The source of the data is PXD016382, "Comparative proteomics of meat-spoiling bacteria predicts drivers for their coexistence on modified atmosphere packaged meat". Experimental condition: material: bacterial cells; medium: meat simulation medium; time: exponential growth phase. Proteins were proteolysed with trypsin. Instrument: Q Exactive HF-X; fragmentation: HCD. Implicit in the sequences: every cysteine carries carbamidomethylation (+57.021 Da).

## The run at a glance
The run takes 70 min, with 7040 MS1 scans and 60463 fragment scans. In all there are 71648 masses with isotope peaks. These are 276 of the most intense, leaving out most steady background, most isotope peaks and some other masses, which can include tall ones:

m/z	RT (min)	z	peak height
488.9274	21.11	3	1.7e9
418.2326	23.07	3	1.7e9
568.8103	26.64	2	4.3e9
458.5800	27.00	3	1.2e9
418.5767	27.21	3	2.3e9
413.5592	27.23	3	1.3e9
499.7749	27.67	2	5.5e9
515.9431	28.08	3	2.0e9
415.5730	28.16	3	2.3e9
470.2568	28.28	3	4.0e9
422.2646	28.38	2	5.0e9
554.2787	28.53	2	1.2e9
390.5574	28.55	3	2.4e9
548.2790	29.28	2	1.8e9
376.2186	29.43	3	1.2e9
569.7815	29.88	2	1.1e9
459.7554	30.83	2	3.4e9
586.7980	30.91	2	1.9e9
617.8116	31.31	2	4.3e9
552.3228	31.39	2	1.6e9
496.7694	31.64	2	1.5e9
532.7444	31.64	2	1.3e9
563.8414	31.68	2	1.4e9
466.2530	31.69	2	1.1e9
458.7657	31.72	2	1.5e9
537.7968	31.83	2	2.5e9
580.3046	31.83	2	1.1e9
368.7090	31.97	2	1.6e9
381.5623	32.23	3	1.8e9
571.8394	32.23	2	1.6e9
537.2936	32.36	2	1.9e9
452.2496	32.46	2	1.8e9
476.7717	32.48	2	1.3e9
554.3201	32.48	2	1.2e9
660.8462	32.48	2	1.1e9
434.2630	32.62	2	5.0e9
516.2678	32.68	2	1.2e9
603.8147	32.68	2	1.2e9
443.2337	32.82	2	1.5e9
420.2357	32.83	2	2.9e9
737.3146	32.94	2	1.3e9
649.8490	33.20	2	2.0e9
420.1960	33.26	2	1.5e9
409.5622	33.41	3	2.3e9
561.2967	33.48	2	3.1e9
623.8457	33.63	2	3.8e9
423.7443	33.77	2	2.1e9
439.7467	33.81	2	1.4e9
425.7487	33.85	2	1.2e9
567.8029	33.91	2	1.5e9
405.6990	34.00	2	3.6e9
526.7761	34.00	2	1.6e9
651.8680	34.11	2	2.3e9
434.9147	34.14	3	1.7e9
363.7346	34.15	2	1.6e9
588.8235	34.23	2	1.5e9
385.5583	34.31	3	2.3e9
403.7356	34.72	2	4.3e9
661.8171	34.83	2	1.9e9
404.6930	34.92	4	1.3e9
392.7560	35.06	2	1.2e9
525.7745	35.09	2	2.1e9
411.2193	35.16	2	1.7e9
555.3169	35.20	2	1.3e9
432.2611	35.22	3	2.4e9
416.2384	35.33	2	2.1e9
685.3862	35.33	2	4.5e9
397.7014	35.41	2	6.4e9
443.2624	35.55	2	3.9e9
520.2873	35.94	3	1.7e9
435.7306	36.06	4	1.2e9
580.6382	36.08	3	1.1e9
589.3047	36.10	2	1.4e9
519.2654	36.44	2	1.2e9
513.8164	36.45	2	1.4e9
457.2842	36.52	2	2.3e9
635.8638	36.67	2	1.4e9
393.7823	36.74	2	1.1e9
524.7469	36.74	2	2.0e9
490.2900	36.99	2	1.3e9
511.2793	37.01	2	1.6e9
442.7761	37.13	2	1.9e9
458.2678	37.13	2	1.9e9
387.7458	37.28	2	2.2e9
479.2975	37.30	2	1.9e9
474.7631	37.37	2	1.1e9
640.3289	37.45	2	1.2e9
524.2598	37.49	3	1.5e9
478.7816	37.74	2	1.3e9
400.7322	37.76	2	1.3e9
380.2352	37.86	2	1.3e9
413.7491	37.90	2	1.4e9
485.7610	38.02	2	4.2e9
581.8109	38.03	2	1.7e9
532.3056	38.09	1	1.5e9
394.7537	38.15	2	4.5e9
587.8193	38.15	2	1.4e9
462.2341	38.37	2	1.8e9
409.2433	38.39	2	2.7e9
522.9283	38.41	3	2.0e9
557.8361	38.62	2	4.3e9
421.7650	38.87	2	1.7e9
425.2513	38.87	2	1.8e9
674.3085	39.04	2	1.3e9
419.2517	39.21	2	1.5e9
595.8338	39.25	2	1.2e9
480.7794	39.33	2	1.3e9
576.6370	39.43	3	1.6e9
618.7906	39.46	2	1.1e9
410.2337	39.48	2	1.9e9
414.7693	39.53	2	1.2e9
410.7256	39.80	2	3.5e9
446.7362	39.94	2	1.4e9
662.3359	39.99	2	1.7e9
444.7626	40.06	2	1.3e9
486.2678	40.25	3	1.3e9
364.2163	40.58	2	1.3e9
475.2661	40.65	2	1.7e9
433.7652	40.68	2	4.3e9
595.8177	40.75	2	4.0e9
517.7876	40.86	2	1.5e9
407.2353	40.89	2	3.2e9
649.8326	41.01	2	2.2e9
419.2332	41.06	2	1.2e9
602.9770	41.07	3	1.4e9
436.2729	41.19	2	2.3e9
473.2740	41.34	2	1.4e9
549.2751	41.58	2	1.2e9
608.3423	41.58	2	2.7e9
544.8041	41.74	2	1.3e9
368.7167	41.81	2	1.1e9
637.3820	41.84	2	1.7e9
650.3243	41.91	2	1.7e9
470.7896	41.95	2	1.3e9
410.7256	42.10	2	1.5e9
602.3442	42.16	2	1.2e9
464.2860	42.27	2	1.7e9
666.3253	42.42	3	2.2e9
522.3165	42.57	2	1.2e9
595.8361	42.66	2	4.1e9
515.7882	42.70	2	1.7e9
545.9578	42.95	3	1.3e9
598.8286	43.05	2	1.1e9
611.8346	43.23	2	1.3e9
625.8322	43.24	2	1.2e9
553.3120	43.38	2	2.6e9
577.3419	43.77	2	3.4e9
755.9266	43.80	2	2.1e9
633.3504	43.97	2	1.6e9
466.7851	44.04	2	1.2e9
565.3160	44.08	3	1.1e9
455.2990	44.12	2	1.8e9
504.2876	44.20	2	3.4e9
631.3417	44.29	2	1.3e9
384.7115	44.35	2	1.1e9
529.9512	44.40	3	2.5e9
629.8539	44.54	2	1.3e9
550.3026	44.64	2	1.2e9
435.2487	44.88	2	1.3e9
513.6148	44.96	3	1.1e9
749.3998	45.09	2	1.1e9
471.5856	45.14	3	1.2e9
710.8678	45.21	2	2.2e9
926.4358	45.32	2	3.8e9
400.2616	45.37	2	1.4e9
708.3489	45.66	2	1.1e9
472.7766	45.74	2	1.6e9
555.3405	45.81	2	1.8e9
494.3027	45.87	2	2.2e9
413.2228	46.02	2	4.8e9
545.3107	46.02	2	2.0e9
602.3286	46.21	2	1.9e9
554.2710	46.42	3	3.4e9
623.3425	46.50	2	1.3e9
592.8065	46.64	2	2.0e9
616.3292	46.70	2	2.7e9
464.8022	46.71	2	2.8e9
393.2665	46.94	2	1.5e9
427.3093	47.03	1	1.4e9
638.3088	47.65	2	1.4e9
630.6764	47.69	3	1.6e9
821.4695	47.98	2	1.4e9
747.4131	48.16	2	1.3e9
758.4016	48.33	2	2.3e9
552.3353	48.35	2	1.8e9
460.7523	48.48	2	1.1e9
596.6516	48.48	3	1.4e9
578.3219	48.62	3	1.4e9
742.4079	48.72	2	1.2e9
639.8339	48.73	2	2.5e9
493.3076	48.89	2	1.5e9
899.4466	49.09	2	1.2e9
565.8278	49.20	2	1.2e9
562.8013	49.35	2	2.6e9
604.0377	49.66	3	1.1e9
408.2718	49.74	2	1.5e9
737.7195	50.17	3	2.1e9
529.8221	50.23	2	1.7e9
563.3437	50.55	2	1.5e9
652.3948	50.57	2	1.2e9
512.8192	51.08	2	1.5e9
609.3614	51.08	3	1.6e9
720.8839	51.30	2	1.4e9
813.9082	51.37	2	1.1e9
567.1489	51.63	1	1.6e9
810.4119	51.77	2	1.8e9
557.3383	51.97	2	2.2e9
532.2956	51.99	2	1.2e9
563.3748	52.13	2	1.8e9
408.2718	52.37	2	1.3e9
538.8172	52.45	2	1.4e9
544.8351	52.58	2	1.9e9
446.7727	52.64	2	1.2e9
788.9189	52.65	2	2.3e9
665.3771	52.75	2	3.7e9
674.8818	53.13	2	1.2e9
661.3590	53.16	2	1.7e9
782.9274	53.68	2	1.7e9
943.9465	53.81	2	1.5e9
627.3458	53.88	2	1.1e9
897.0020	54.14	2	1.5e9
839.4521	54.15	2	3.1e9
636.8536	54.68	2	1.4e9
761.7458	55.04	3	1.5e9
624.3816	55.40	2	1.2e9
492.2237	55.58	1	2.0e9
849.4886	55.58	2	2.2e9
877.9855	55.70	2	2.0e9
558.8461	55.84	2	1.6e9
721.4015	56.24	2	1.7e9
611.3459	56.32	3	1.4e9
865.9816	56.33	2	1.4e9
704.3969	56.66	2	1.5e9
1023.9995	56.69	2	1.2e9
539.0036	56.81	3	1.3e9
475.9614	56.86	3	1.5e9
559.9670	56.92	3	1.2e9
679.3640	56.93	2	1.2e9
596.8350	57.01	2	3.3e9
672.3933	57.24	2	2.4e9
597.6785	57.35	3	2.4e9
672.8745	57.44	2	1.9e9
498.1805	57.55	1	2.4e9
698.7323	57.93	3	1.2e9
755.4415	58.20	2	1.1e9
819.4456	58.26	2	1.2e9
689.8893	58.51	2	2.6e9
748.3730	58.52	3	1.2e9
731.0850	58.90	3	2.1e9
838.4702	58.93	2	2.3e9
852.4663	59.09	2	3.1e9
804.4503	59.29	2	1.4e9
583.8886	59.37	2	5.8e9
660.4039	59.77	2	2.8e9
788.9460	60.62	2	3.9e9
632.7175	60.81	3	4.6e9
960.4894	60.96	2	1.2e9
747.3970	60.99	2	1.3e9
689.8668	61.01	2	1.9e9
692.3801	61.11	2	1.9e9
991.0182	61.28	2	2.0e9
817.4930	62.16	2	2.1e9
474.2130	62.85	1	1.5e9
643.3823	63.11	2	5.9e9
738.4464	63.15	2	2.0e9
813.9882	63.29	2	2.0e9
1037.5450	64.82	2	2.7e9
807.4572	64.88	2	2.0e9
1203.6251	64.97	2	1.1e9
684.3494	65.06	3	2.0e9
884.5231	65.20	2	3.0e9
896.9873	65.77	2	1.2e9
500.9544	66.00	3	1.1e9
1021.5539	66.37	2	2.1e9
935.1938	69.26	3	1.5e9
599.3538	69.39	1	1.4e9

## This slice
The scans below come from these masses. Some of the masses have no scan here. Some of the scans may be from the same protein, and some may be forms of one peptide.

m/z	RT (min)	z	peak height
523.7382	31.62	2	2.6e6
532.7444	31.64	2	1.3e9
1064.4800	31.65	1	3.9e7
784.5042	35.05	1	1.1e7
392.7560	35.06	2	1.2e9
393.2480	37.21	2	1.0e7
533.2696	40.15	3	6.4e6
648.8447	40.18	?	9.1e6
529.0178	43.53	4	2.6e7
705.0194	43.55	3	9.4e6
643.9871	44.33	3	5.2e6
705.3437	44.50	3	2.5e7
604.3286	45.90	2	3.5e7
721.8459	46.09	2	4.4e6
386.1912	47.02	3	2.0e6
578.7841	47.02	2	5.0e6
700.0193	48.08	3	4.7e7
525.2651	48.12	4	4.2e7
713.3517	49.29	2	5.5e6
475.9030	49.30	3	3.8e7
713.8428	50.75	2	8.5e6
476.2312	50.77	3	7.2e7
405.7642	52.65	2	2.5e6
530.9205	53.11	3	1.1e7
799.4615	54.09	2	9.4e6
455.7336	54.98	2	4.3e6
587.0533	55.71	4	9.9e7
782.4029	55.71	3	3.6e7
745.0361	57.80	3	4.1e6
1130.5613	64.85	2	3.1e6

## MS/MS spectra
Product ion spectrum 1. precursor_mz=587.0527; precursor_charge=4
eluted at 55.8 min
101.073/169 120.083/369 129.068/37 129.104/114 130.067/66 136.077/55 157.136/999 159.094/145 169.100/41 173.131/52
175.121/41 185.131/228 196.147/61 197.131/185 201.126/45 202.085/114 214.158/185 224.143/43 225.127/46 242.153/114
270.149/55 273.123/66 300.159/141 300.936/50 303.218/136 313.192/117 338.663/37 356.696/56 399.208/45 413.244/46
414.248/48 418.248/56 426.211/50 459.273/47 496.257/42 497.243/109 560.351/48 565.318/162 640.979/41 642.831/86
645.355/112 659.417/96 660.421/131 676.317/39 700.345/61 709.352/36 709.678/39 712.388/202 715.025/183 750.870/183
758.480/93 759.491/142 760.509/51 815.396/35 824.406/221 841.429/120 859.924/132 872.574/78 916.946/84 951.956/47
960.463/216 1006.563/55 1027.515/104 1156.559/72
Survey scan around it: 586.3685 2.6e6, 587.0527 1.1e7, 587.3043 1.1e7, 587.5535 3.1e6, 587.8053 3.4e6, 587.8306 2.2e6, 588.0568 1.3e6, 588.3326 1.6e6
Peak assignments: 303.218 is y2 +RK, 418.248 is y3 +D, 565.318 is y4 +F, 712.388 is y5 +F, 356.696 is y5(2+), 841.429 is y6 +E, 1027.515 is y7 +W, 1156.559 is y8 +E, 642.831 is y9(2+) +K, 700.345 is y10(2+) +D, 750.870 is y11(2+) +T, 824.406 is y12(2+) +F, 859.924 is y13(2+) +A, 916.946 is y14(2+) +N, 960.463 is y15(2+) +S, 185.131 is b2 +AI, 313.192 is b3 +Q, 129.104 is y1-H2O, 815.396 is y12-H2O(2+), 951.956 is y15-NH3(2+), 157.136 is a2, 173.131 is int(LS-CO), 201.126 is int(LS), 202.085 is int(SN), 214.158 is int(IQ-CO), 242.153 is int(IQ), 273.123 is int(SNA), 101.073 is imm. Q, 120.083 is imm. F, 159.094 is imm. W
Peptide call: AIQLSNAFTDKEWEFFDRK (prob. 99%)
Another precursor seems to contribute: ADILVVATGLAK (2+, m/z 585.87): 300.159 is b3, 413.244 is b4, 560.351 is y6, 659.417 is y7

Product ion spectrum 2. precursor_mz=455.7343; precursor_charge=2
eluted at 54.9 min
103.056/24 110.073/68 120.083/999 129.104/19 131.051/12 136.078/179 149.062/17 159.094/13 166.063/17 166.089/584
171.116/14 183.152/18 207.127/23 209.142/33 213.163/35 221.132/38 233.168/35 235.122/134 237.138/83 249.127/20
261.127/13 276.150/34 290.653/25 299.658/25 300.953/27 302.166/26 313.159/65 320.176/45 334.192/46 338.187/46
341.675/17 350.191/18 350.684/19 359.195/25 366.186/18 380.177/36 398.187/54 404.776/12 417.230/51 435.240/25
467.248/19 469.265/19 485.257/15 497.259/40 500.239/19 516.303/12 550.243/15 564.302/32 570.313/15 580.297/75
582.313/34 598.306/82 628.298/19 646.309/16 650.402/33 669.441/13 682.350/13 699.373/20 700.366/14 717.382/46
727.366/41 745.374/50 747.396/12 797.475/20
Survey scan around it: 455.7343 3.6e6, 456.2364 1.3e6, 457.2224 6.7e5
Peak assignments: 166.089 is y1 +F, 313.159 is y2 +F, 747.396 is y6, 261.127 is b2 +YP, 398.187 is b3 +H, 497.259 is b4 +V, 598.306 is b5 +T, 299.658 is b5(2+), 745.374 is b6 +F, 380.177 is b3-H2O, 580.297 is b5-H2O, 290.653 is b5-H2O(2+), 727.366 is b6-H2O, 469.265 is a4, 570.313 is a5, 717.382 is a6, 207.127 is int(PH-CO), 209.142 is int(HV-CO), 221.132 is int(TF-CO), 235.122 is int(PH), 237.138 is int(HV), 249.127 is int(TF), 320.176 is int(HVT-H2O), 334.192 is int(PHV), 338.187 is int(HVT), 435.240 is int(PHVT), 485.257 is int(HVTF), 582.313 is int(PHVTF), 110.073 is imm. H, 120.083 is imm. F, 136.078 is imm. Y
Peptide call: YPHVTFF (prob. 98%)

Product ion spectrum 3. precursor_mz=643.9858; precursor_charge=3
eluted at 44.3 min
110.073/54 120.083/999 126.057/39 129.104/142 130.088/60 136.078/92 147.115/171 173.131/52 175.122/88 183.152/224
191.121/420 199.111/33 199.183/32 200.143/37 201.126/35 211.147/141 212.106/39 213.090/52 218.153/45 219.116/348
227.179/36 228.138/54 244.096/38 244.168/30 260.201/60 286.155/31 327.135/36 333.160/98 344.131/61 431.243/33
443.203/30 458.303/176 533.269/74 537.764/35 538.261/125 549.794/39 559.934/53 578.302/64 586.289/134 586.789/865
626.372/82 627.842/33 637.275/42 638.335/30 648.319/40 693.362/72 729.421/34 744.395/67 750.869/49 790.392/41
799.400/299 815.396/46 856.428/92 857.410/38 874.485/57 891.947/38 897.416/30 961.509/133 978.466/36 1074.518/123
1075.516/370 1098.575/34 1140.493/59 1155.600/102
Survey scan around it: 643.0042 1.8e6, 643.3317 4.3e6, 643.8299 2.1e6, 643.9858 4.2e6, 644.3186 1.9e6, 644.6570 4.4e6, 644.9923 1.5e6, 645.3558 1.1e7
Peak assignments: 147.115 is y1 +K, 260.201 is y2 +I, 458.303 is y4 +PT, 874.485 is y8, 961.509 is y9 +S, 1098.575 is y10 +H, 549.794 is y10(2+), 1155.600 is y11 +G, 578.302 is y11(2+), 627.842 is y12(2+) +V, 693.362 is y13(2+) +M, 750.869 is y14(2+) +D, 799.400 is y15(2+) +P, 533.269 is y15(3+), 856.428 is y16(2+) +N, 891.947 is y17(2+) +A, 219.116 is b2 +FA, 333.160 is b3 +N, 129.104 is y1-H2O, 130.088 is y1-NH3, 790.392 is y15-H2O(2+), 191.121 is a2, 199.111 is int(PT), 212.106 is int(NP), 213.090 is int(PD), 327.135 is int(NPD), 344.131 is int(PDM), 443.203 is int(PDMV), 110.073 is imm. H, 120.083 is imm. F
Peptide call: FANPDMVGHSGMVEPTIK (prob. 99%)

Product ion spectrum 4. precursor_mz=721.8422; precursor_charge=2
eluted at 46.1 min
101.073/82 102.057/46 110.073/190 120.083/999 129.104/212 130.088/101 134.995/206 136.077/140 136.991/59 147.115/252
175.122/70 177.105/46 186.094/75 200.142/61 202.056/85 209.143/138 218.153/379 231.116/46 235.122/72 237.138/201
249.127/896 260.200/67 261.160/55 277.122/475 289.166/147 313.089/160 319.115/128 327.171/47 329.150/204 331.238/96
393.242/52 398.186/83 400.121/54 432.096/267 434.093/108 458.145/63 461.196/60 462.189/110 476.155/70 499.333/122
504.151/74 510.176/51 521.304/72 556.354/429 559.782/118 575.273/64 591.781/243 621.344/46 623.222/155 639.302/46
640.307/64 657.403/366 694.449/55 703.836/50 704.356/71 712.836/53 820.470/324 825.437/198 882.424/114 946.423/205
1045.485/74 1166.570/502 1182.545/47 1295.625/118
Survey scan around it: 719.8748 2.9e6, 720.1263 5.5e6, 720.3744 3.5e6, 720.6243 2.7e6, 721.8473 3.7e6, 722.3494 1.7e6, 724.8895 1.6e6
Peak assignments: 175.122 is y1 +R, 289.166 is y3 +GG, 946.423 is y8, 1045.485 is y9 +V, 1182.545 is y10 +H, 591.781 is y10(2+), 640.307 is y11(2+) +P, 398.186 is b3 +YPH, 882.424 is y8-CH4SO, 559.782 is y10-CH4SO(2+), 712.836 is parent-H2O(2+), 110.073 is imm. H, 120.083 is imm. F, 136.077 is imm. Y
Peptide call: YPHVTFFM(ox)N(deam)GGR (prob. 65%)

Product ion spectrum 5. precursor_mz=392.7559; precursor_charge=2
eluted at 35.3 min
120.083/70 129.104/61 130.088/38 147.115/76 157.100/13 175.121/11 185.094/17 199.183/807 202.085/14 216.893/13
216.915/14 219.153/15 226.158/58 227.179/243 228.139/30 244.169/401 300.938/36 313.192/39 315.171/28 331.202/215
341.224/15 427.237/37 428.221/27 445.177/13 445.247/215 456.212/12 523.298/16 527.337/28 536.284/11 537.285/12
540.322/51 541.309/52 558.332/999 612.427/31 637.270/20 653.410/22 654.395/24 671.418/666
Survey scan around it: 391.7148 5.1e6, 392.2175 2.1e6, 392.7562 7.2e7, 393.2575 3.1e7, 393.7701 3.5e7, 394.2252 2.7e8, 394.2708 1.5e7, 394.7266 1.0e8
Peak assignments: 147.115 is y1 +K, 244.169 is y2 +P, 331.202 is y3 +S, 445.247 is y4 +N, 558.332 is y5 +I, 671.418 is y6 +L, 227.179 is b2 +IL, 129.104 is y1-H2O, 130.088 is y1-NH3, 226.158 is y2-H2O, 313.192 is y3-H2O, 427.237 is y4-H2O, 428.221 is y4-NH3, 540.322 is y5-H2O, 541.309 is y5-NH3, 653.410 is y6-H2O, 654.395 is y6-NH3, 199.183 is a2, 157.100 is int(SP-CO), 185.094 is int(SP), 202.085 is int(NS), 228.139 is int(IN), 315.171 is int(INS), 341.224 is int(LIN)
Peptide call: ILINSPK (prob. 99%)

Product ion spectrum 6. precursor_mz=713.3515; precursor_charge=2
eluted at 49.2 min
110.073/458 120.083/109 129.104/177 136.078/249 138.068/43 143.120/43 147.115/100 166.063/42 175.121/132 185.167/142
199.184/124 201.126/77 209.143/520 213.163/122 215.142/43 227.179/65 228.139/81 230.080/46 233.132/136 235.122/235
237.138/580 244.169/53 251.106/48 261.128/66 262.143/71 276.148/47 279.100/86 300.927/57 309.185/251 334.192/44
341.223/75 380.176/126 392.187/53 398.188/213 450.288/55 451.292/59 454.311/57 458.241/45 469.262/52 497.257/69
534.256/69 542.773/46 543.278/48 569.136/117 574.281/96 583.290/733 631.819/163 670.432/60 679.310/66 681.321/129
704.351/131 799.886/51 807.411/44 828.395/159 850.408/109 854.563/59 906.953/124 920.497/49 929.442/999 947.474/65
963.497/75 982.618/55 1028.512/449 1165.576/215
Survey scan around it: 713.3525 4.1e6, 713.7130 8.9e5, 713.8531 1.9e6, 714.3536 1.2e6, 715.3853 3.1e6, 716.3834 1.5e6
Compared with scan 2, this peptide measures about 515.23 Da heavier. Recurring here: that scan's b2, b3 and b4. Shifted by that mass: scan 2's y1 to 681.321 (y6 here), y2 to 828.395 (y7 here).
Peak assignments: 175.121 is y1 +R, 534.256 is y5, 681.321 is y6 +F, 828.395 is y7 +F, 929.442 is y8 +T, 1028.512 is y9 +V, 1165.576 is y10 +H, 583.290 is y10(2+), 631.819 is y11(2+) +P, 261.128 is b2 +YP, 398.188 is b3 +H, 497.257 is b4 +V, 574.281 is y10-H2O(2+), 380.176 is b3-H2O, 233.132 is a2, 469.262 is a4, 704.351 is parent-H2O(2+), 201.126 is int(VT), 209.143 is int(HV-CO), 235.122 is int(PH), 237.138 is int(HV), 334.192 is int(PHV), 110.073 is imm. H, 120.083 is imm. F, 136.078 is imm. Y
Peptide call: YPHVTFFMNGGR (prob. 99%)

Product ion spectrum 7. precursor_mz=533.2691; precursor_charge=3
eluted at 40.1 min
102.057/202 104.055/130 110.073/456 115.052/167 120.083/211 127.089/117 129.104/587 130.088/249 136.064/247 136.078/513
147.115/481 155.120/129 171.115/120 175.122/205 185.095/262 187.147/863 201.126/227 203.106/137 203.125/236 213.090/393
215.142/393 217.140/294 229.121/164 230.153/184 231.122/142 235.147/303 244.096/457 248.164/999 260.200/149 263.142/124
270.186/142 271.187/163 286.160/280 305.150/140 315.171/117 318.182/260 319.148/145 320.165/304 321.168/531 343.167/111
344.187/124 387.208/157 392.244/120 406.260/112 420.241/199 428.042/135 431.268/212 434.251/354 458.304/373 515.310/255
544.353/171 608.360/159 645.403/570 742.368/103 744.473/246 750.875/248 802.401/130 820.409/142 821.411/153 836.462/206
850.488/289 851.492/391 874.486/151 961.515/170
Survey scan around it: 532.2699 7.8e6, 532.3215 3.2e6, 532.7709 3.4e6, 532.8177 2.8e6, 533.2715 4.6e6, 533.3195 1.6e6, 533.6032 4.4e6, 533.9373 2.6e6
Against scan 3, this peptide measures about 332.15 Da lighter. Shared peaks include that scan's y1, y2, y4, y8, y9 and y14(2+).
Peak assignments: 147.115 is y1 +K, 260.200 is y2 +I, 458.304 is y4 +PT, 874.486 is y8, 961.515 is y9 +S, 750.875 is y14(2+), 213.090 is b2 +PD, 319.148 is b6(2+), 129.104 is y1-H2O, 130.088 is y1-NH3, 742.368 is y14-NH3(2+), 185.095 is a2, 102.057 is imm. E, 104.055 is imm. M, 110.073 is imm. H
Peptide call: PDMVGHSGMVEPTIK (prob. 99%)

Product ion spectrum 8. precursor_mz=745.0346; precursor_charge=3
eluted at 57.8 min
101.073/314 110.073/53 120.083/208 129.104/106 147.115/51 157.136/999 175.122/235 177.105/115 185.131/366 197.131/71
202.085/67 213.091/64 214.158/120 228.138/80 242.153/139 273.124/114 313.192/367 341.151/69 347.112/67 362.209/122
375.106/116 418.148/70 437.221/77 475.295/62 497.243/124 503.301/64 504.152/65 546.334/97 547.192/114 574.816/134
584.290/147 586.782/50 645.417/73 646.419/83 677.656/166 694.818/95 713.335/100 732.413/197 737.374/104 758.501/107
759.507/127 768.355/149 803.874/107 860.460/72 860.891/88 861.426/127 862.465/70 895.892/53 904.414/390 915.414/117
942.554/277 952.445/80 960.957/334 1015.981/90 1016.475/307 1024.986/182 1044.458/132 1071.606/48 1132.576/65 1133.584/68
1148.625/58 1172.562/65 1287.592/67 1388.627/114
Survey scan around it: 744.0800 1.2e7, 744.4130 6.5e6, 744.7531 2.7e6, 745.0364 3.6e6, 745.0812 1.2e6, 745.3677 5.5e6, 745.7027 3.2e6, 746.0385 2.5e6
Against scan 1, this peptide measures about 112.10 Da lighter. The peaks in common include scan 1's b2 and b3. Moved by the same mass, divided by the ion's charge: scan 1's y7 to 915.414 (y6 here), y8 to 1044.458 (y7 here), y9(2+) to 586.782 (y8(2+) here), y11(2+) to 694.818 (y10(2+) here), y12(2+) to 768.355 (y11(2+) here).
Peak assignments: 175.122 is y1 +R, 437.221 is y3 +FD, 584.290 is y4 +F, 713.335 is y5 +E, 915.414 is y6 +W(ox), 1044.458 is y7 +E, 1172.562 is y8 +K, 586.782 is y8(2+), 1287.592 is y9 +D, 1388.627 is y10 +T, 694.818 is y10(2+), 768.355 is y11(2+) +F, 803.874 is y12(2+) +A, 860.891 is y13(2+) +N, 904.414 is y14(2+) +S, 960.957 is y15(2+) +L, 1024.986 is y16(2+) +Q, 185.131 is b2 +AI, 313.192 is b3 +Q, 273.124 is y2-NH3, 895.892 is y14-NH3(2+), 952.445 is y15-NH3(2+), 1015.981 is y16-H2O(2+), 1016.475 is y16-NH3(2+), 157.136 is a2, 202.085 is int(SN), 214.158 is int(IQ-CO), 242.153 is int(IQ), 101.073 is imm. Q, 120.083 is imm. F
Peptide call: AIQLSNAFTDKEW(ox)EFFDR (prob. 90%)

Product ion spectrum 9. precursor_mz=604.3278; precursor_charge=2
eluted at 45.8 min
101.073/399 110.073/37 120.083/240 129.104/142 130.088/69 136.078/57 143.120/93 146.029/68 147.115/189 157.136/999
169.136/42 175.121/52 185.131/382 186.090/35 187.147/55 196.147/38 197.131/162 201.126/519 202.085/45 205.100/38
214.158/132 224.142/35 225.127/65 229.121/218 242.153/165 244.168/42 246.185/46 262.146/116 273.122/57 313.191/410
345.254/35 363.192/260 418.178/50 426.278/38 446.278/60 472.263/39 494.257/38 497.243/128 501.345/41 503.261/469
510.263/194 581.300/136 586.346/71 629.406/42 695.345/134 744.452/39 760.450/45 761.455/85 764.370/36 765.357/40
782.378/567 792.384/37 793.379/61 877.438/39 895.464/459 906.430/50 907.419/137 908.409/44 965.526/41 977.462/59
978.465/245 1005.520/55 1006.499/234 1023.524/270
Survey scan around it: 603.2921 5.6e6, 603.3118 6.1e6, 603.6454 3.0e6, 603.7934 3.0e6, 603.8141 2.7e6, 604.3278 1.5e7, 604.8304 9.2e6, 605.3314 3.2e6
Relative to scan 8, this peptide measures about 1025.44 Da lighter. Shared peaks include that scan's b2 and b3. Moved by the same mass: that scan's y9 to 262.146 (y2 here), y10 to 363.192 (y3 here).
Peak assignments: 147.115 is y1 +K, 262.146 is y2 +D, 363.192 is y3 +T, 510.263 is y4 +F, 581.300 is y5 +A, 695.345 is y6 +N, 782.378 is y7 +S, 895.464 is y8 +L, 1023.524 is y9 +Q, 185.131 is b2 +AI, 313.191 is b3 +Q, 426.278 is b4 +L, 129.104 is y1-H2O, 130.088 is y1-NH3, 764.370 is y7-H2O, 765.357 is y7-NH3, 1005.520 is y9-H2O, 1006.499 is y9-NH3, 503.261 is y9-H2O(2+), 157.136 is a2, 186.090 is int(NA), 201.126 is int(LS), 202.085 is int(SN), 214.158 is int(IQ-CO), 242.153 is int(IQ), 273.122 is int(SNA), 101.073 is imm. Q, 120.083 is imm. F
Peptide call: AIQLSNAFTDK (prob. 99%)

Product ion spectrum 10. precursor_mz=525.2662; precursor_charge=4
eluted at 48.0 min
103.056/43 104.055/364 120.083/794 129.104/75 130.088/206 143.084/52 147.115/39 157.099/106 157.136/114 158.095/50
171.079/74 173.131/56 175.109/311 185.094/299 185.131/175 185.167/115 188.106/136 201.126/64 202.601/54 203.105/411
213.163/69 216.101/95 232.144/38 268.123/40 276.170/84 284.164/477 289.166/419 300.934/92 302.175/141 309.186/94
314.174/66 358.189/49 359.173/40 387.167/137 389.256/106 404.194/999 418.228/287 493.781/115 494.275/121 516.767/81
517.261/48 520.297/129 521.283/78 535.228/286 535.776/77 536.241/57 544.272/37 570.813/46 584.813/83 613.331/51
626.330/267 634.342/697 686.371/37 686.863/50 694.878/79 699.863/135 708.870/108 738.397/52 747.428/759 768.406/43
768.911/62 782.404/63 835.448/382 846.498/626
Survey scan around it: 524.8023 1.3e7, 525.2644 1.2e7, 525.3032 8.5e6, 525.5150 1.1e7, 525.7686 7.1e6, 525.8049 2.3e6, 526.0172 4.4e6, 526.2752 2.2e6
Peak assignments: 232.144 is y2 +GR, 289.166 is y3 +G, 404.194 is y4 +N(deam), 202.601 is y4(2+), 535.228 is y5 +M, 268.123 is y5(2+), 185.131 is b2 +IA, 314.174 is b3 +E, 544.272 is b5 +TE, 584.813 is b10(2+), 708.870 is b12(2+) +TF, 782.404 is b13(2+) +F, 158.095 is y1-NH3, 387.167 is y4-NH3, 626.330 is b11-H2O(2+), 699.863 is b12-H2O(2+), 157.136 is a2, 104.055 is imm. M, 120.083 is imm. F
Peptide call: IAETEKYPHVTFFMN(deam)GGR (prob. 99%)

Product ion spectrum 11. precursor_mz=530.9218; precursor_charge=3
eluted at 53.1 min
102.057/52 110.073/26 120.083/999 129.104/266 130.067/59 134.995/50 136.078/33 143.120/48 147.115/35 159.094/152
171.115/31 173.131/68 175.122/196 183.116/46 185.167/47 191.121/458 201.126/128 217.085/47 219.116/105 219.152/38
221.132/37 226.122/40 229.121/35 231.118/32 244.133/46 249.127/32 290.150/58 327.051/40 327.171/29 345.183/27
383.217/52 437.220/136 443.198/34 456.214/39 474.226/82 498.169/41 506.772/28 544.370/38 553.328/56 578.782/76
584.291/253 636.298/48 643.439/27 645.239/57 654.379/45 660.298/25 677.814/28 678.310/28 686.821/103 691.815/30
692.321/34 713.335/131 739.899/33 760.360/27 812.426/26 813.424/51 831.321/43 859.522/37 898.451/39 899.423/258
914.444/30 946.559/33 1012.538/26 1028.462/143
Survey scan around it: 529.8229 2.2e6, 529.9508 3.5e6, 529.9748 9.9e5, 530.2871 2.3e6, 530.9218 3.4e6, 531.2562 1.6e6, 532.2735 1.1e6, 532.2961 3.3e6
Relative to scan 8, the neutral mass is about 642.34 Da lighter. The peaks in common include scan 8's y1, y3, y4 and y5.
Peak assignments: 175.122 is y1 +R, 290.150 is y2 +D, 437.220 is y3 +F, 584.291 is y4 +F, 713.335 is y5 +E, 899.423 is y6 +W, 1028.462 is y7 +E, 578.782 is y8(2+) +K, 636.298 is y9(2+) +D, 686.821 is y10(2+) +T, 760.360 is y11(2+) +F, 219.116 is b2 +AF, 677.814 is y10-H2O(2+), 678.310 is y10-NH3(2+), 191.121 is a2, 217.085 is int(TD), 221.132 is int(FT-CO), 231.118 is int(FT-H2O), 244.133 is int(DK), 249.127 is int(FT), 327.171 is int(TDK-H2O), 345.183 is int(TDK), 474.226 is int(TDKE), 102.057 is imm. E, 120.083 is imm. F, 159.094 is imm. W
Peptide call: AFTDKEWEFFDR (prob. 99%)

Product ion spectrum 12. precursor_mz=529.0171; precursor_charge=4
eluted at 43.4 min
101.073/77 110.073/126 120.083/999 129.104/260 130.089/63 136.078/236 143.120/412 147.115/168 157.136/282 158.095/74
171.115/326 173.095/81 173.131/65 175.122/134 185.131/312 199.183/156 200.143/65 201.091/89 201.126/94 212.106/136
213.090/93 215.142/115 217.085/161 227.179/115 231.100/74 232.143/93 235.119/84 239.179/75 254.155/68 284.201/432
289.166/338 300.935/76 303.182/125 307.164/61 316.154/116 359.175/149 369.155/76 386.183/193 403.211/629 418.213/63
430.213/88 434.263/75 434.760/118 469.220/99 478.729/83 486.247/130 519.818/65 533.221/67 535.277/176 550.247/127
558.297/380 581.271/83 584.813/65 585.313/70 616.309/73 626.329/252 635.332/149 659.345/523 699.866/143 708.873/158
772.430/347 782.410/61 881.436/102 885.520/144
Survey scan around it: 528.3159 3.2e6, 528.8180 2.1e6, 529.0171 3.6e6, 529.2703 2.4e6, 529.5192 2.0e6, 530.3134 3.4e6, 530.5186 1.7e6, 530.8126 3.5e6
Compared with scan 10, this peptide measures about 15.00 Da heavier. The peaks in common include that scan's b2, b10(2+), b12(2+), b13(2+), y2 and y3.
Peak assignments: 175.122 is y1 +R, 232.143 is y2 +G, 289.166 is y3 +G, 403.211 is y4 +N, 550.247 is y5 +M(ox), 185.131 is b2 +IA, 535.277 is b9(2+), 584.813 is b10(2+) +V, 635.332 is b11(2+) +T, 708.873 is b12(2+) +F, 782.410 is b13(2+) +F, 158.095 is y1-NH3, 386.183 is y4-NH3, 486.247 is y5-CH4SO, 533.221 is y5-NH3, 881.436 is y8-CH4SO, 626.329 is b11-H2O(2+), 699.866 is b12-H2O(2+), 157.136 is a2, 173.095 is int(AE-CO), 173.131 is int(VT-CO), 201.091 is int(AE), 201.126 is int(VT), 213.090 is int(ET-H2O), 231.100 is int(ET), 110.073 is imm. H, 120.083 is imm. F, 136.078 is imm. Y, 585.313 is b10(2+) isotope
Peptide call: IAETEKYPHVTFFM(ox)NGGR (prob. 99%)

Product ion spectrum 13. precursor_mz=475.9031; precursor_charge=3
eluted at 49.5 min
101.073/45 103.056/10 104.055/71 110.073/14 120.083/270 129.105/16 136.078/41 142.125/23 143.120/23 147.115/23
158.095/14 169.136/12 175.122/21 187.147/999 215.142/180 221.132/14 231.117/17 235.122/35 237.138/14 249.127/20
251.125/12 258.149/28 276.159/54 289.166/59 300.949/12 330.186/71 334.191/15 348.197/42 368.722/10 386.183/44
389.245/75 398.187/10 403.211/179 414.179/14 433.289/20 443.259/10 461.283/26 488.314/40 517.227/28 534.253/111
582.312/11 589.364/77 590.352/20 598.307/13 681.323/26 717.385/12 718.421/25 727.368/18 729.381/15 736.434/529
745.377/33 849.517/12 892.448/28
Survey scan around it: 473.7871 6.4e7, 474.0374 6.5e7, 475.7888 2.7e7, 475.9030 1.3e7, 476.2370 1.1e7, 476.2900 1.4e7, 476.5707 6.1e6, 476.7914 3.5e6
Same neutral mass as scan 6, at another charge and at about the same time. Shared peaks include that scan's b3, y1, y5 and y6.
Peak assignments: 175.122 is y1 +R, 289.166 is y3 +GG, 403.211 is y4 +N, 534.253 is y5 +M, 681.323 is y6 +F, 398.187 is b3 +YPH, 598.307 is b5 +VT, 745.377 is b6 +F, 892.448 is b7 +F, 158.095 is y1-NH3, 386.183 is y4-NH3, 517.227 is y5-NH3, 727.368 is b6-H2O, 717.385 is a6, 330.186 is int(VTF-H2O), 334.191 is int(PHV), 348.197 is int(VTF), 582.312 is int(PHVTF), 729.381 is int(PHVTFF), 104.055 is imm. M, 110.073 is imm. H, 120.083 is imm. F, 136.078 is imm. Y
Peptide call: YPHVTFFMNGGR (prob. 99%)

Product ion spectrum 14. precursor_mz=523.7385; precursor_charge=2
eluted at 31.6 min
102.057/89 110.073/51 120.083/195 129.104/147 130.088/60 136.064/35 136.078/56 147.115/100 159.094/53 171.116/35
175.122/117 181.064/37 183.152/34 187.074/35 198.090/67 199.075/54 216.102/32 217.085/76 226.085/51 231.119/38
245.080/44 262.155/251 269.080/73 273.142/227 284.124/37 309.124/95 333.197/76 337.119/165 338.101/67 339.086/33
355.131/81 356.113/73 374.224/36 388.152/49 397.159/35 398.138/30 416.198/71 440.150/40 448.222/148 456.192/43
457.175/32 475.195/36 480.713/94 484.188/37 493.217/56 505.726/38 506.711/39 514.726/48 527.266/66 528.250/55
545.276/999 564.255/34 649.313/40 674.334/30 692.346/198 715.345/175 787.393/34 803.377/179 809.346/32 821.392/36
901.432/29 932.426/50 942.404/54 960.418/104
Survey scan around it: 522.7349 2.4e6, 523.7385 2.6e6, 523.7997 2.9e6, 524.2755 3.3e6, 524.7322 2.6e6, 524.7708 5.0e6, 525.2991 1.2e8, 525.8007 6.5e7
Peak assignments: 175.122 is y1 +R, 262.155 is y2 +S, 448.222 is y4 +GE, 545.276 is y5 +P, 273.142 is y5(2+), 692.346 is y6 +F, 821.392 is y7 +E, 932.426 is y8 +E(-h2o), 226.085 is b2 +NE(-h2o), 355.131 is b3 +E, 216.102 is y4-NH3(2+), 527.266 is y5-H2O, 528.250 is y5-NH3, 674.334 is y6-H2O, 803.377 is y7-H2O, 337.119 is b3-H2O, 338.101 is b3-NH3, 484.188 is b4-H2O, 198.090 is a2, 187.074 is int(GE), 199.075 is int(ES-H2O), 217.085 is int(ES), 102.057 is imm. E, 120.083 is imm. F
Peptide call: NE(-h2o)EFPGESR (prob. 85%); alternatively NEE(-h2o)FPGESR (prob. 5%)
Localization is not certain.

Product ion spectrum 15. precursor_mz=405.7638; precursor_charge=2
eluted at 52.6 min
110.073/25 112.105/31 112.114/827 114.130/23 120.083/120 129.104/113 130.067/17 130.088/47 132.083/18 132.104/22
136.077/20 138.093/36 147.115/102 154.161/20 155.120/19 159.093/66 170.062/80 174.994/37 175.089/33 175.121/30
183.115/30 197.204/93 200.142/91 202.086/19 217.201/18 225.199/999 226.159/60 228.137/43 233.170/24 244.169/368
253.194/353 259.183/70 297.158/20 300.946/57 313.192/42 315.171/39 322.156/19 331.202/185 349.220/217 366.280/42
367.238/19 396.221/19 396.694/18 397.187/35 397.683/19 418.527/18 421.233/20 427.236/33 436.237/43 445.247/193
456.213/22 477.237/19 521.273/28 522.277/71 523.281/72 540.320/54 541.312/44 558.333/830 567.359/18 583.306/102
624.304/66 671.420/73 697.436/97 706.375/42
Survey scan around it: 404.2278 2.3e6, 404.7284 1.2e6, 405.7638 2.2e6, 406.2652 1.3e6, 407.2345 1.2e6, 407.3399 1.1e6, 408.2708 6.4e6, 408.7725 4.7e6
Relative to scan 5, the neutral mass is about 26.02 Da heavier. Shared peaks include that scan's y1, y2, y3, y4, y5 and y6. Shifted by that mass: that scan's b2 to 253.194.
Peak assignments: 147.115 is y1 +K, 244.169 is y2 +P, 331.202 is y3 +S, 445.247 is y4 +N, 558.333 is y5 +I, 671.420 is y6 +L, 253.194 is b2 +(+26)-IL, 366.280 is b3 +I, 567.359 is b5 +NS, 129.104 is y1-H2O, 130.088 is y1-NH3, 226.159 is y2-H2O, 313.192 is y3-H2O, 427.236 is y4-H2O, 540.320 is y5-H2O, 112.114 is a1, 225.199 is a2, 200.142 is int(IN-CO), 202.086 is int(NS), 228.137 is int(IN), 297.158 is int(INS-H2O), 315.171 is int(INS)
Peptide call: (+26)-ILINSPK (prob. 80%)

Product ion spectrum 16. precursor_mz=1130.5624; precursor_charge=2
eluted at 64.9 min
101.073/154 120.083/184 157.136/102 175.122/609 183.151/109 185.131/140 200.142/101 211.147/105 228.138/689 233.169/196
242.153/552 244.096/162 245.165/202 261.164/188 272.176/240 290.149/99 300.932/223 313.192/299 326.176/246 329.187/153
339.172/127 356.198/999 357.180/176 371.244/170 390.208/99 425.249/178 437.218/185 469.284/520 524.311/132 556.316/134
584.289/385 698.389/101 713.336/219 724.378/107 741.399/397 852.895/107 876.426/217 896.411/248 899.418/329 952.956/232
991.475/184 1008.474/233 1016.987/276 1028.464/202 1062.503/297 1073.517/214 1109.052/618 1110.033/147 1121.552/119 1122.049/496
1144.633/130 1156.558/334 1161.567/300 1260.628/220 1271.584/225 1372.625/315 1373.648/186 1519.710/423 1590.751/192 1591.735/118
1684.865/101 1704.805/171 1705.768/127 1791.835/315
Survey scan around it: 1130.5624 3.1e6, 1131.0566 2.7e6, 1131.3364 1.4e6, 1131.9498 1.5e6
Compared with scan 8, the neutral mass is about 27.03 Da heavier. The peaks in common include scan 8's y1, y3, y4 and y5.
Peak assignments: 175.122 is y1 +R, 290.149 is y2 +D, 437.218 is y3 +F, 584.289 is y4 +F, 713.336 is y5 +E, 899.418 is y6 +W, 1028.464 is y7 +E, 1156.558 is y8 +K, 1271.584 is y9 +D, 1372.625 is y10 +T, 1519.710 is y11 +F, 1590.751 is y12 +A, 1704.805 is y13 +N, 852.895 is y13(2+), 1791.835 is y14 +S, 896.411 is y14(2+), 952.956 is y15(2+) +L, 1016.987 is y16(2+) +Q, 228.138 is b2 +(carb)-AI, 356.198 is b3 +Q, 469.284 is b4 +L, 556.316 is b5 +S, 741.399 is b7 +NA, 1008.474 is y16-NH3(2+), 339.172 is b3-NH3, 724.378 is b7-NH3, 200.142 is a2, 1121.552 is parent-H2O(2+), 1122.049 is parent-NH3(2+), 242.153 is int(IQ), 329.187 is int(QLS), 101.073 is imm. Q, 120.083 is imm. F
Peptide call: (carb)-AIQLSNAFTDKEWEFFDR (prob. 90%)

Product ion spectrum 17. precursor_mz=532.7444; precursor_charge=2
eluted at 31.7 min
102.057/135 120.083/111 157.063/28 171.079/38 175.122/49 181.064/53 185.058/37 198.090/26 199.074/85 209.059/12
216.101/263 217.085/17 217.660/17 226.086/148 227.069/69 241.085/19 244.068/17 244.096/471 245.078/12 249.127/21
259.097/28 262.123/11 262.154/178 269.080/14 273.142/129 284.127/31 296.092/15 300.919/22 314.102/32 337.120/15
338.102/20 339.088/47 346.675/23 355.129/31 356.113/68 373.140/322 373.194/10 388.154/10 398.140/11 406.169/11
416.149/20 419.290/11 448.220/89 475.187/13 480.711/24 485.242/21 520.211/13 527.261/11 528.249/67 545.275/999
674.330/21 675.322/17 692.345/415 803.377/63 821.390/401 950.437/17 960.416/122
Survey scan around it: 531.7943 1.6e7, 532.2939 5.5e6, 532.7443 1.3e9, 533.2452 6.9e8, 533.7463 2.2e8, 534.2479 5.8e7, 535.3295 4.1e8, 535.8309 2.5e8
Compared with scan 14, this peptide measures about 18.01 Da heavier. The peaks in common include that scan's y1, y2, y4, y5, y5(2+), y6 and y7. Shifted by that mass: that scan's b2 to 244.096, b3 to 373.140, y8 to 950.437.
Peak assignments: 175.122 is y1 +R, 262.154 is y2 +S, 448.220 is y4 +GE, 545.275 is y5 +P, 273.142 is y5(2+), 692.345 is y6 +F, 346.675 is y6(2+), 821.390 is y7 +E, 950.437 is y8 +E, 244.096 is b2 +NE, 373.140 is b3 +E, 520.211 is b4 +F, 527.261 is y5-H2O, 528.249 is y5-NH3, 674.330 is y6-H2O, 675.322 is y6-NH3, 803.377 is y7-H2O, 226.086 is b2-H2O, 227.069 is b2-NH3, 355.129 is b3-H2O, 356.113 is b3-NH3, 216.101 is a2, 199.074 is int(ES-H2O), 217.085 is int(ES), 241.085 is int(EE-H2O), 259.097 is int(EE), 284.127 is int(PGE), 388.154 is int(EEF-H2O), 406.169 is int(EEF), 102.057 is imm. E, 120.083 is imm. F
Peptide call: NEEFPGESR (prob. 99%)

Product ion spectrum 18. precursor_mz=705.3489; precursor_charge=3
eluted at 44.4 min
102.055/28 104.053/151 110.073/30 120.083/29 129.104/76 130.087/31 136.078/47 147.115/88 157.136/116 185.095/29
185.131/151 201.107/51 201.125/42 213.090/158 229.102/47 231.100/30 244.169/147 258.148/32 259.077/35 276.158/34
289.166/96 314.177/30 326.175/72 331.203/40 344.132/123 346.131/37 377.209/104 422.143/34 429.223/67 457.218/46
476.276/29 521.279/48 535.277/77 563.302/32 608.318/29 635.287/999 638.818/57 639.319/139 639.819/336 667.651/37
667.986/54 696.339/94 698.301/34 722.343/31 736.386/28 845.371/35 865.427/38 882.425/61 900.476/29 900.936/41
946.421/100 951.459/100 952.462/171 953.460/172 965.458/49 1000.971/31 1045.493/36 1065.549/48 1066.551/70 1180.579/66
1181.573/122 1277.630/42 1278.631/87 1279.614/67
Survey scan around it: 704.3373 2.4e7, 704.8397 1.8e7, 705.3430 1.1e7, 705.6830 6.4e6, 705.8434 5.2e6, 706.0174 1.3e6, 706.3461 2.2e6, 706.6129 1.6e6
Compared with scan 12, this peptide measures about 0.99 Da heavier. Shared peaks include that scan's b2, b9(2+) and y3.
Peak assignments: 289.166 is y3 +GGR, 698.301 is y6 +FM(ox)N(deam), 845.371 is y7 +F, 946.421 is y8 +T, 1045.493 is y9 +V, 1279.614 is y11 +PH, 900.936 is y15(2+), 965.458 is y16(2+) +E, 1000.971 is y17(2+) +A, 667.651 is y17(3+), 185.131 is b2 +IA, 314.177 is b3 +E, 535.277 is b9(2+), 882.425 is y8-CH4SO, 157.136 is a2, 102.055 is imm. E, 104.053 is imm. M, 110.073 is imm. H, 120.083 is imm. F, 136.078 is imm. Y, 667.986 is y17(3+) isotope
Peptide call: IAETEKYPHVTFFM(ox)N(deam)GGR (prob. 98%)

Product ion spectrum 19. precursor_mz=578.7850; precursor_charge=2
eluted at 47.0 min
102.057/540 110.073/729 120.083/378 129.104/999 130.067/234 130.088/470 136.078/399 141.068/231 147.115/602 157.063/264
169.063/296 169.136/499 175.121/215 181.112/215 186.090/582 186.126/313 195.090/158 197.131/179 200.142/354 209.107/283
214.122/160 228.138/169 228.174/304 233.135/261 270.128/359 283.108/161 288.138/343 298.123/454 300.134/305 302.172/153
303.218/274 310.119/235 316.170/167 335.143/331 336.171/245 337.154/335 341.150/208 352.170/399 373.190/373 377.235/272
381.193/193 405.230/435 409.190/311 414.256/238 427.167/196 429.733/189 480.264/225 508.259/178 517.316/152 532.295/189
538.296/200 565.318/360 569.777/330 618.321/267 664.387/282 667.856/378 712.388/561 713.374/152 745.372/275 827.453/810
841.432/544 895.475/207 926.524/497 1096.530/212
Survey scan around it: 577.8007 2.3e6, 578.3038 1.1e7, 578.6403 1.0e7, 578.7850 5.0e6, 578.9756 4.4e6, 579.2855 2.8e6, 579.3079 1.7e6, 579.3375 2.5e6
Compared with scan 1, this peptide measures about 1188.63 Da lighter. The peaks in common include that scan's y2, y4, y5 and y6.
Peak assignments: 147.115 is y1 +K, 303.218 is y2 +R, 565.318 is y4 +FD, 712.388 is y5 +F, 841.432 is y6 +E, 129.104 is y1-H2O, 130.088 is y1-NH3, 298.123 is b2-H2O, 427.167 is b3-H2O, 102.057 is a1, 288.138 is a2, 569.777 is parent-H2O(2+), 120.083 is imm. F
Peptide call: EWEFFDRK (prob. 95%)
Another precursor seems to contribute: ANNVVDGHVYFQLTR (3+, m/z 578.31): 175.121 is y1, 186.090 is b2, 300.134 is b3, 517.316 is y4, 664.387 is y5, 827.453 is y6, 926.524 is y7

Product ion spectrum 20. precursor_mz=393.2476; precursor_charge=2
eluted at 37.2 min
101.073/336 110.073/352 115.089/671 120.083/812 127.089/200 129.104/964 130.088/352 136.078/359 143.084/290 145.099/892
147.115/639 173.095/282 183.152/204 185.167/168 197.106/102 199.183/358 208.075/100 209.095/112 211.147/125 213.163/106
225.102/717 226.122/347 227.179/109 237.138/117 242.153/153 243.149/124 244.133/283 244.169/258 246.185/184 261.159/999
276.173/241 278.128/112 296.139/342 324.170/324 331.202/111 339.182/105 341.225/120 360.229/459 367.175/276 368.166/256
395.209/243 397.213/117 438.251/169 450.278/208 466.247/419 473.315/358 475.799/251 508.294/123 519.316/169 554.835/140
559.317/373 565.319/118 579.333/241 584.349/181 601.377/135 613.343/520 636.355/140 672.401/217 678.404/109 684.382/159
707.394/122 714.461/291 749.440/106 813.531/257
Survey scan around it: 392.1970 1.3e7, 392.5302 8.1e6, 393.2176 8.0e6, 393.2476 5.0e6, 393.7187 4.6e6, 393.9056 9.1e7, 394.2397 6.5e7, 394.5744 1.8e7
Compared with scan 5, the neutral mass is about 0.98 Da heavier. Recurring here: that scan's b2, y1, y2 and y3. Shifted by that mass: scan 5's y5 to 559.317, y6 to 672.401.
Peak assignments: 147.115 is y1 +K, 244.169 is y2 +P, 331.202 is y3 +S, 559.317 is y5 +IN(deam), 672.401 is y6 +L, 227.179 is b2 +IL, 129.104 is y1-H2O, 130.088 is y1-NH3, 199.183 is a2
Peptide call: ILIN(deam)SPK (prob. 80%)

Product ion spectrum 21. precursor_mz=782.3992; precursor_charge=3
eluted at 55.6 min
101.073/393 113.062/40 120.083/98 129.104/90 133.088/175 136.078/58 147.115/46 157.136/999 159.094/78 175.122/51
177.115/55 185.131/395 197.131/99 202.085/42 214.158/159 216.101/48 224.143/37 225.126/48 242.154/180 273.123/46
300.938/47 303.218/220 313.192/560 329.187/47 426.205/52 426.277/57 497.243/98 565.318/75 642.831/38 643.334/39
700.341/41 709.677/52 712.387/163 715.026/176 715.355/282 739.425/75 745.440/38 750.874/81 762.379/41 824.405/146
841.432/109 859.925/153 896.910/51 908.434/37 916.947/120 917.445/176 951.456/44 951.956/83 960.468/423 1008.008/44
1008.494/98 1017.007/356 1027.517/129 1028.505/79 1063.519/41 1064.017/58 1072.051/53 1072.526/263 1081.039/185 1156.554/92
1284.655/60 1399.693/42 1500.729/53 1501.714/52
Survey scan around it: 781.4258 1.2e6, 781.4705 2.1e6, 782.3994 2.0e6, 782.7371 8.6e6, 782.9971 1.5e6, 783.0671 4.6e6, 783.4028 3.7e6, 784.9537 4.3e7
Same neutral mass as scan 1, at another charge and at about the same time. The peaks in common include scan 1's y8, y9(2+), y10(2+), y11(2+), y12(2+), y13(2+), y14(2+) and y15(2+).
Peak assignments: 147.115 is y1 +K, 303.218 is y2 +R, 565.318 is y4 +FD, 712.387 is y5 +F, 841.432 is y6 +E, 1027.517 is y7 +W, 1156.554 is y8 +E, 1284.655 is y9 +K, 642.831 is y9(2+), 1399.693 is y10 +D, 700.341 is y10(2+), 1500.729 is y11 +T, 750.874 is y11(2+), 824.405 is y12(2+) +F, 859.925 is y13(2+) +A, 916.947 is y14(2+) +N, 960.468 is y15(2+) +S, 1017.007 is y16(2+) +L, 1081.039 is y17(2+) +Q, 185.131 is b2 +AI, 313.192 is b3 +Q, 426.277 is b4 +L, 129.104 is y1-H2O, 908.434 is y14-NH3(2+), 951.456 is y15-H2O(2+), 951.956 is y15-NH3(2+), 1008.008 is y16-H2O(2+), 1008.494 is y16-NH3(2+), 1072.526 is y17-NH3(2+), 157.136 is a2, 202.085 is int(SN), 214.158 is int(IQ-CO), 242.154 is int(IQ), 273.123 is int(SNA), 329.187 is int(QLS), 101.073 is imm. Q, 120.083 is imm. F, 159.094 is imm. W, 643.334 is y9(2+) isotope, 917.445 is y14(2+) isotope
Peptide call: AIQLSNAFTDKEWEFFDRK (prob. 99%)

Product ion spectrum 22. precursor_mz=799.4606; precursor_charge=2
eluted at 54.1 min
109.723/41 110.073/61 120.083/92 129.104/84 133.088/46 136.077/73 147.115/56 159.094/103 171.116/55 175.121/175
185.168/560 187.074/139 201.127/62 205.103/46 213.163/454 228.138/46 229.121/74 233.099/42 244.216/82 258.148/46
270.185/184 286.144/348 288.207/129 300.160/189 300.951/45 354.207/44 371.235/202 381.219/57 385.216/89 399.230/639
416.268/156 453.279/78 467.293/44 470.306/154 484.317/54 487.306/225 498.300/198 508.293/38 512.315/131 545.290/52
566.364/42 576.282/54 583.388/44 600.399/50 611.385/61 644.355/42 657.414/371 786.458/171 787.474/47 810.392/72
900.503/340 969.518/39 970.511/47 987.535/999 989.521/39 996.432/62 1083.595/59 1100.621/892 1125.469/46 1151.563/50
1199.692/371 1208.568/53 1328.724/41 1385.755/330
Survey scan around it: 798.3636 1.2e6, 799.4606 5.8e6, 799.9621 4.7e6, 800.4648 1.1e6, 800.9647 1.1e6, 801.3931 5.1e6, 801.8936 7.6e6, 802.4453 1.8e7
Peak assignments: 175.121 is y1 +R, 288.207 is y2 +L, 416.268 is y3 +Q, 487.306 is y4 +A, 657.414 is y6 +GL, 786.458 is y7 +E, 900.503 is y8 +N, 987.535 is y9 +S, 1100.621 is y10 +L, 1199.692 is y11 +V, 1385.755 is y13 +GE, 213.163 is b2 +VL, 270.185 is b3 +G, 399.230 is b4 +E, 498.300 is b5 +V, 611.385 is b6 +L, 385.216 is y7-NH3(2+), 969.518 is y9-H2O, 970.511 is y9-NH3, 1083.595 is y10-NH3, 381.219 is b4-H2O, 185.168 is a2, 371.235 is a4, 470.306 is a5, 583.388 is a6, 171.116 is int(LG), 187.074 is int(GE), 201.127 is int(LS), 229.121 is int(EV), 286.144 is int(GEV), 300.160 is int(LGE)
Peptide call: VLGEVLSNEGLAQLR (prob. 99%)

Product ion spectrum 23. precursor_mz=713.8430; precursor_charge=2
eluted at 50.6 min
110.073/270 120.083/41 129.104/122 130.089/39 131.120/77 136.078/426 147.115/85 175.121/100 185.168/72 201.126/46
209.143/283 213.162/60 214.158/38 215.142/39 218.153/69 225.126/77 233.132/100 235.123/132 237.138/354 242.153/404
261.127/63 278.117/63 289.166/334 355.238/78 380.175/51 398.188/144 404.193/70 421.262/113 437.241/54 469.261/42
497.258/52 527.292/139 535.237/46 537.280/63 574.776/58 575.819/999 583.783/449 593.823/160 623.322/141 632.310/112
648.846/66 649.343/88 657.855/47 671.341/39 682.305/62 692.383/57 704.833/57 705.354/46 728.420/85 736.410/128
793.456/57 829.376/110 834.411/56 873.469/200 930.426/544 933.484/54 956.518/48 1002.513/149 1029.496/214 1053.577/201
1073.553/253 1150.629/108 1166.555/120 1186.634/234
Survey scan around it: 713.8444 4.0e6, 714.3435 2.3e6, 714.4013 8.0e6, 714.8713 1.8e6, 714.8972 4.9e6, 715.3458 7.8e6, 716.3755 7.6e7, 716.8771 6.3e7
Compared with scan 6, the neutral mass is about 0.98 Da heavier. Recurring here: that scan's b2, b3, b4 and y1. Moved by the same mass: scan 6's y5 to 535.237, y6 to 682.305, y7 to 829.376, y8 to 930.426, y9 to 1029.496.
Peak assignments: 175.121 is y1 +R, 289.166 is y3 +GG, 404.193 is y4 +N(deam), 535.237 is y5 +M, 682.305 is y6 +F, 829.376 is y7 +F, 930.426 is y8 +T, 1029.496 is y9 +V, 1166.555 is y10 +H, 583.783 is y10(2+), 632.310 is y11(2+) +P, 261.127 is b2 +YP, 398.188 is b3 +H, 497.258 is b4 +V, 574.776 is y10-H2O(2+), 380.175 is b3-H2O, 233.132 is a2, 469.261 is a4, 704.833 is parent-H2O(2+), 110.073 is imm. H, 120.083 is imm. F, 136.078 is imm. Y
Peptide call: YPHVTFFMN(deam)GGR (prob. 99%)

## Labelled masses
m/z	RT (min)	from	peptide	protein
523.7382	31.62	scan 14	NE(-h2o)EFPGESR (site uncertain)	pgm
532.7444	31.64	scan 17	NEEFPGESR	pgm
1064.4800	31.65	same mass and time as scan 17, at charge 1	NEEFPGESR	pgm
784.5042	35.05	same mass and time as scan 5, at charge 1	ILINSPK	pgm
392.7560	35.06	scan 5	ILINSPK	pgm
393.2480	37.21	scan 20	ILIN(deam)SPK (uncertain)	pgm, if the peptide is right
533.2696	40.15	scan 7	PDMVGHSGMVEPTIK	pgm
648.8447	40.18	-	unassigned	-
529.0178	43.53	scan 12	IAETEKYPHVTFFM(ox)NGGR	pgm
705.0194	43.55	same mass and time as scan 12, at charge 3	IAETEKYPHVTFFM(ox)NGGR	pgm
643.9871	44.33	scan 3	FANPDMVGHSGMVEPTIK	pgm
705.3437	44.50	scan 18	IAETEKYPHVTFFM(ox)N(deam)GGR	pgm
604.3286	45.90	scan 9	AIQLSNAFTDK	pgm
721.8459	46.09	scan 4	YPHVTFFM(ox)N(deam)GGR (uncertain)	pgm, if the peptide is right
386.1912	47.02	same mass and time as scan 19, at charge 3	EWEFFDRK	pgm
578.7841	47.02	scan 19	EWEFFDRK	pgm
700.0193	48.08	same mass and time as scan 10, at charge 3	IAETEKYPHVTFFMN(deam)GGR	pgm
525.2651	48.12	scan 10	IAETEKYPHVTFFMN(deam)GGR	pgm
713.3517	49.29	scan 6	YPHVTFFMNGGR	pgm
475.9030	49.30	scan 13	YPHVTFFMNGGR	pgm
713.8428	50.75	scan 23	YPHVTFFMN(deam)GGR	pgm
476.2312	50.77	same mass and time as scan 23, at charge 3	YPHVTFFMN(deam)GGR	pgm
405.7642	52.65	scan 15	(+26)-ILINSPK (uncertain)	pgm, if the peptide is right
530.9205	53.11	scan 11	AFTDKEWEFFDR	pgm
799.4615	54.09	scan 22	VLGEVLSNEGLAQLR	pgm
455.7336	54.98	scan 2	YPHVTFF	pgm
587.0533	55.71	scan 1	AIQLSNAFTDKEWEFFDRK	pgm
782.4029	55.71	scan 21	AIQLSNAFTDKEWEFFDRK	pgm
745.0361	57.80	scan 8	AIQLSNAFTDKEW(ox)EFFDR	pgm
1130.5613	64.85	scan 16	(carb)-AIQLSNAFTDKEWEFFDR	pgm

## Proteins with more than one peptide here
- Scans 1, 2, 3, 5, 6, 7, 8, 9, 10, 11, 12, 13, 14, 16, 17, 18, 19, 21, 22 and 23: 13 peptides of 2,3-bisphosphoglycerate-independent phosphoglycerate mutase (pgm, A0A2X0R8V4). These scans cover residues 264-282, 314-362 and 397-414 of its 509 residues. Scans 4, 15 and 20 may belong here too.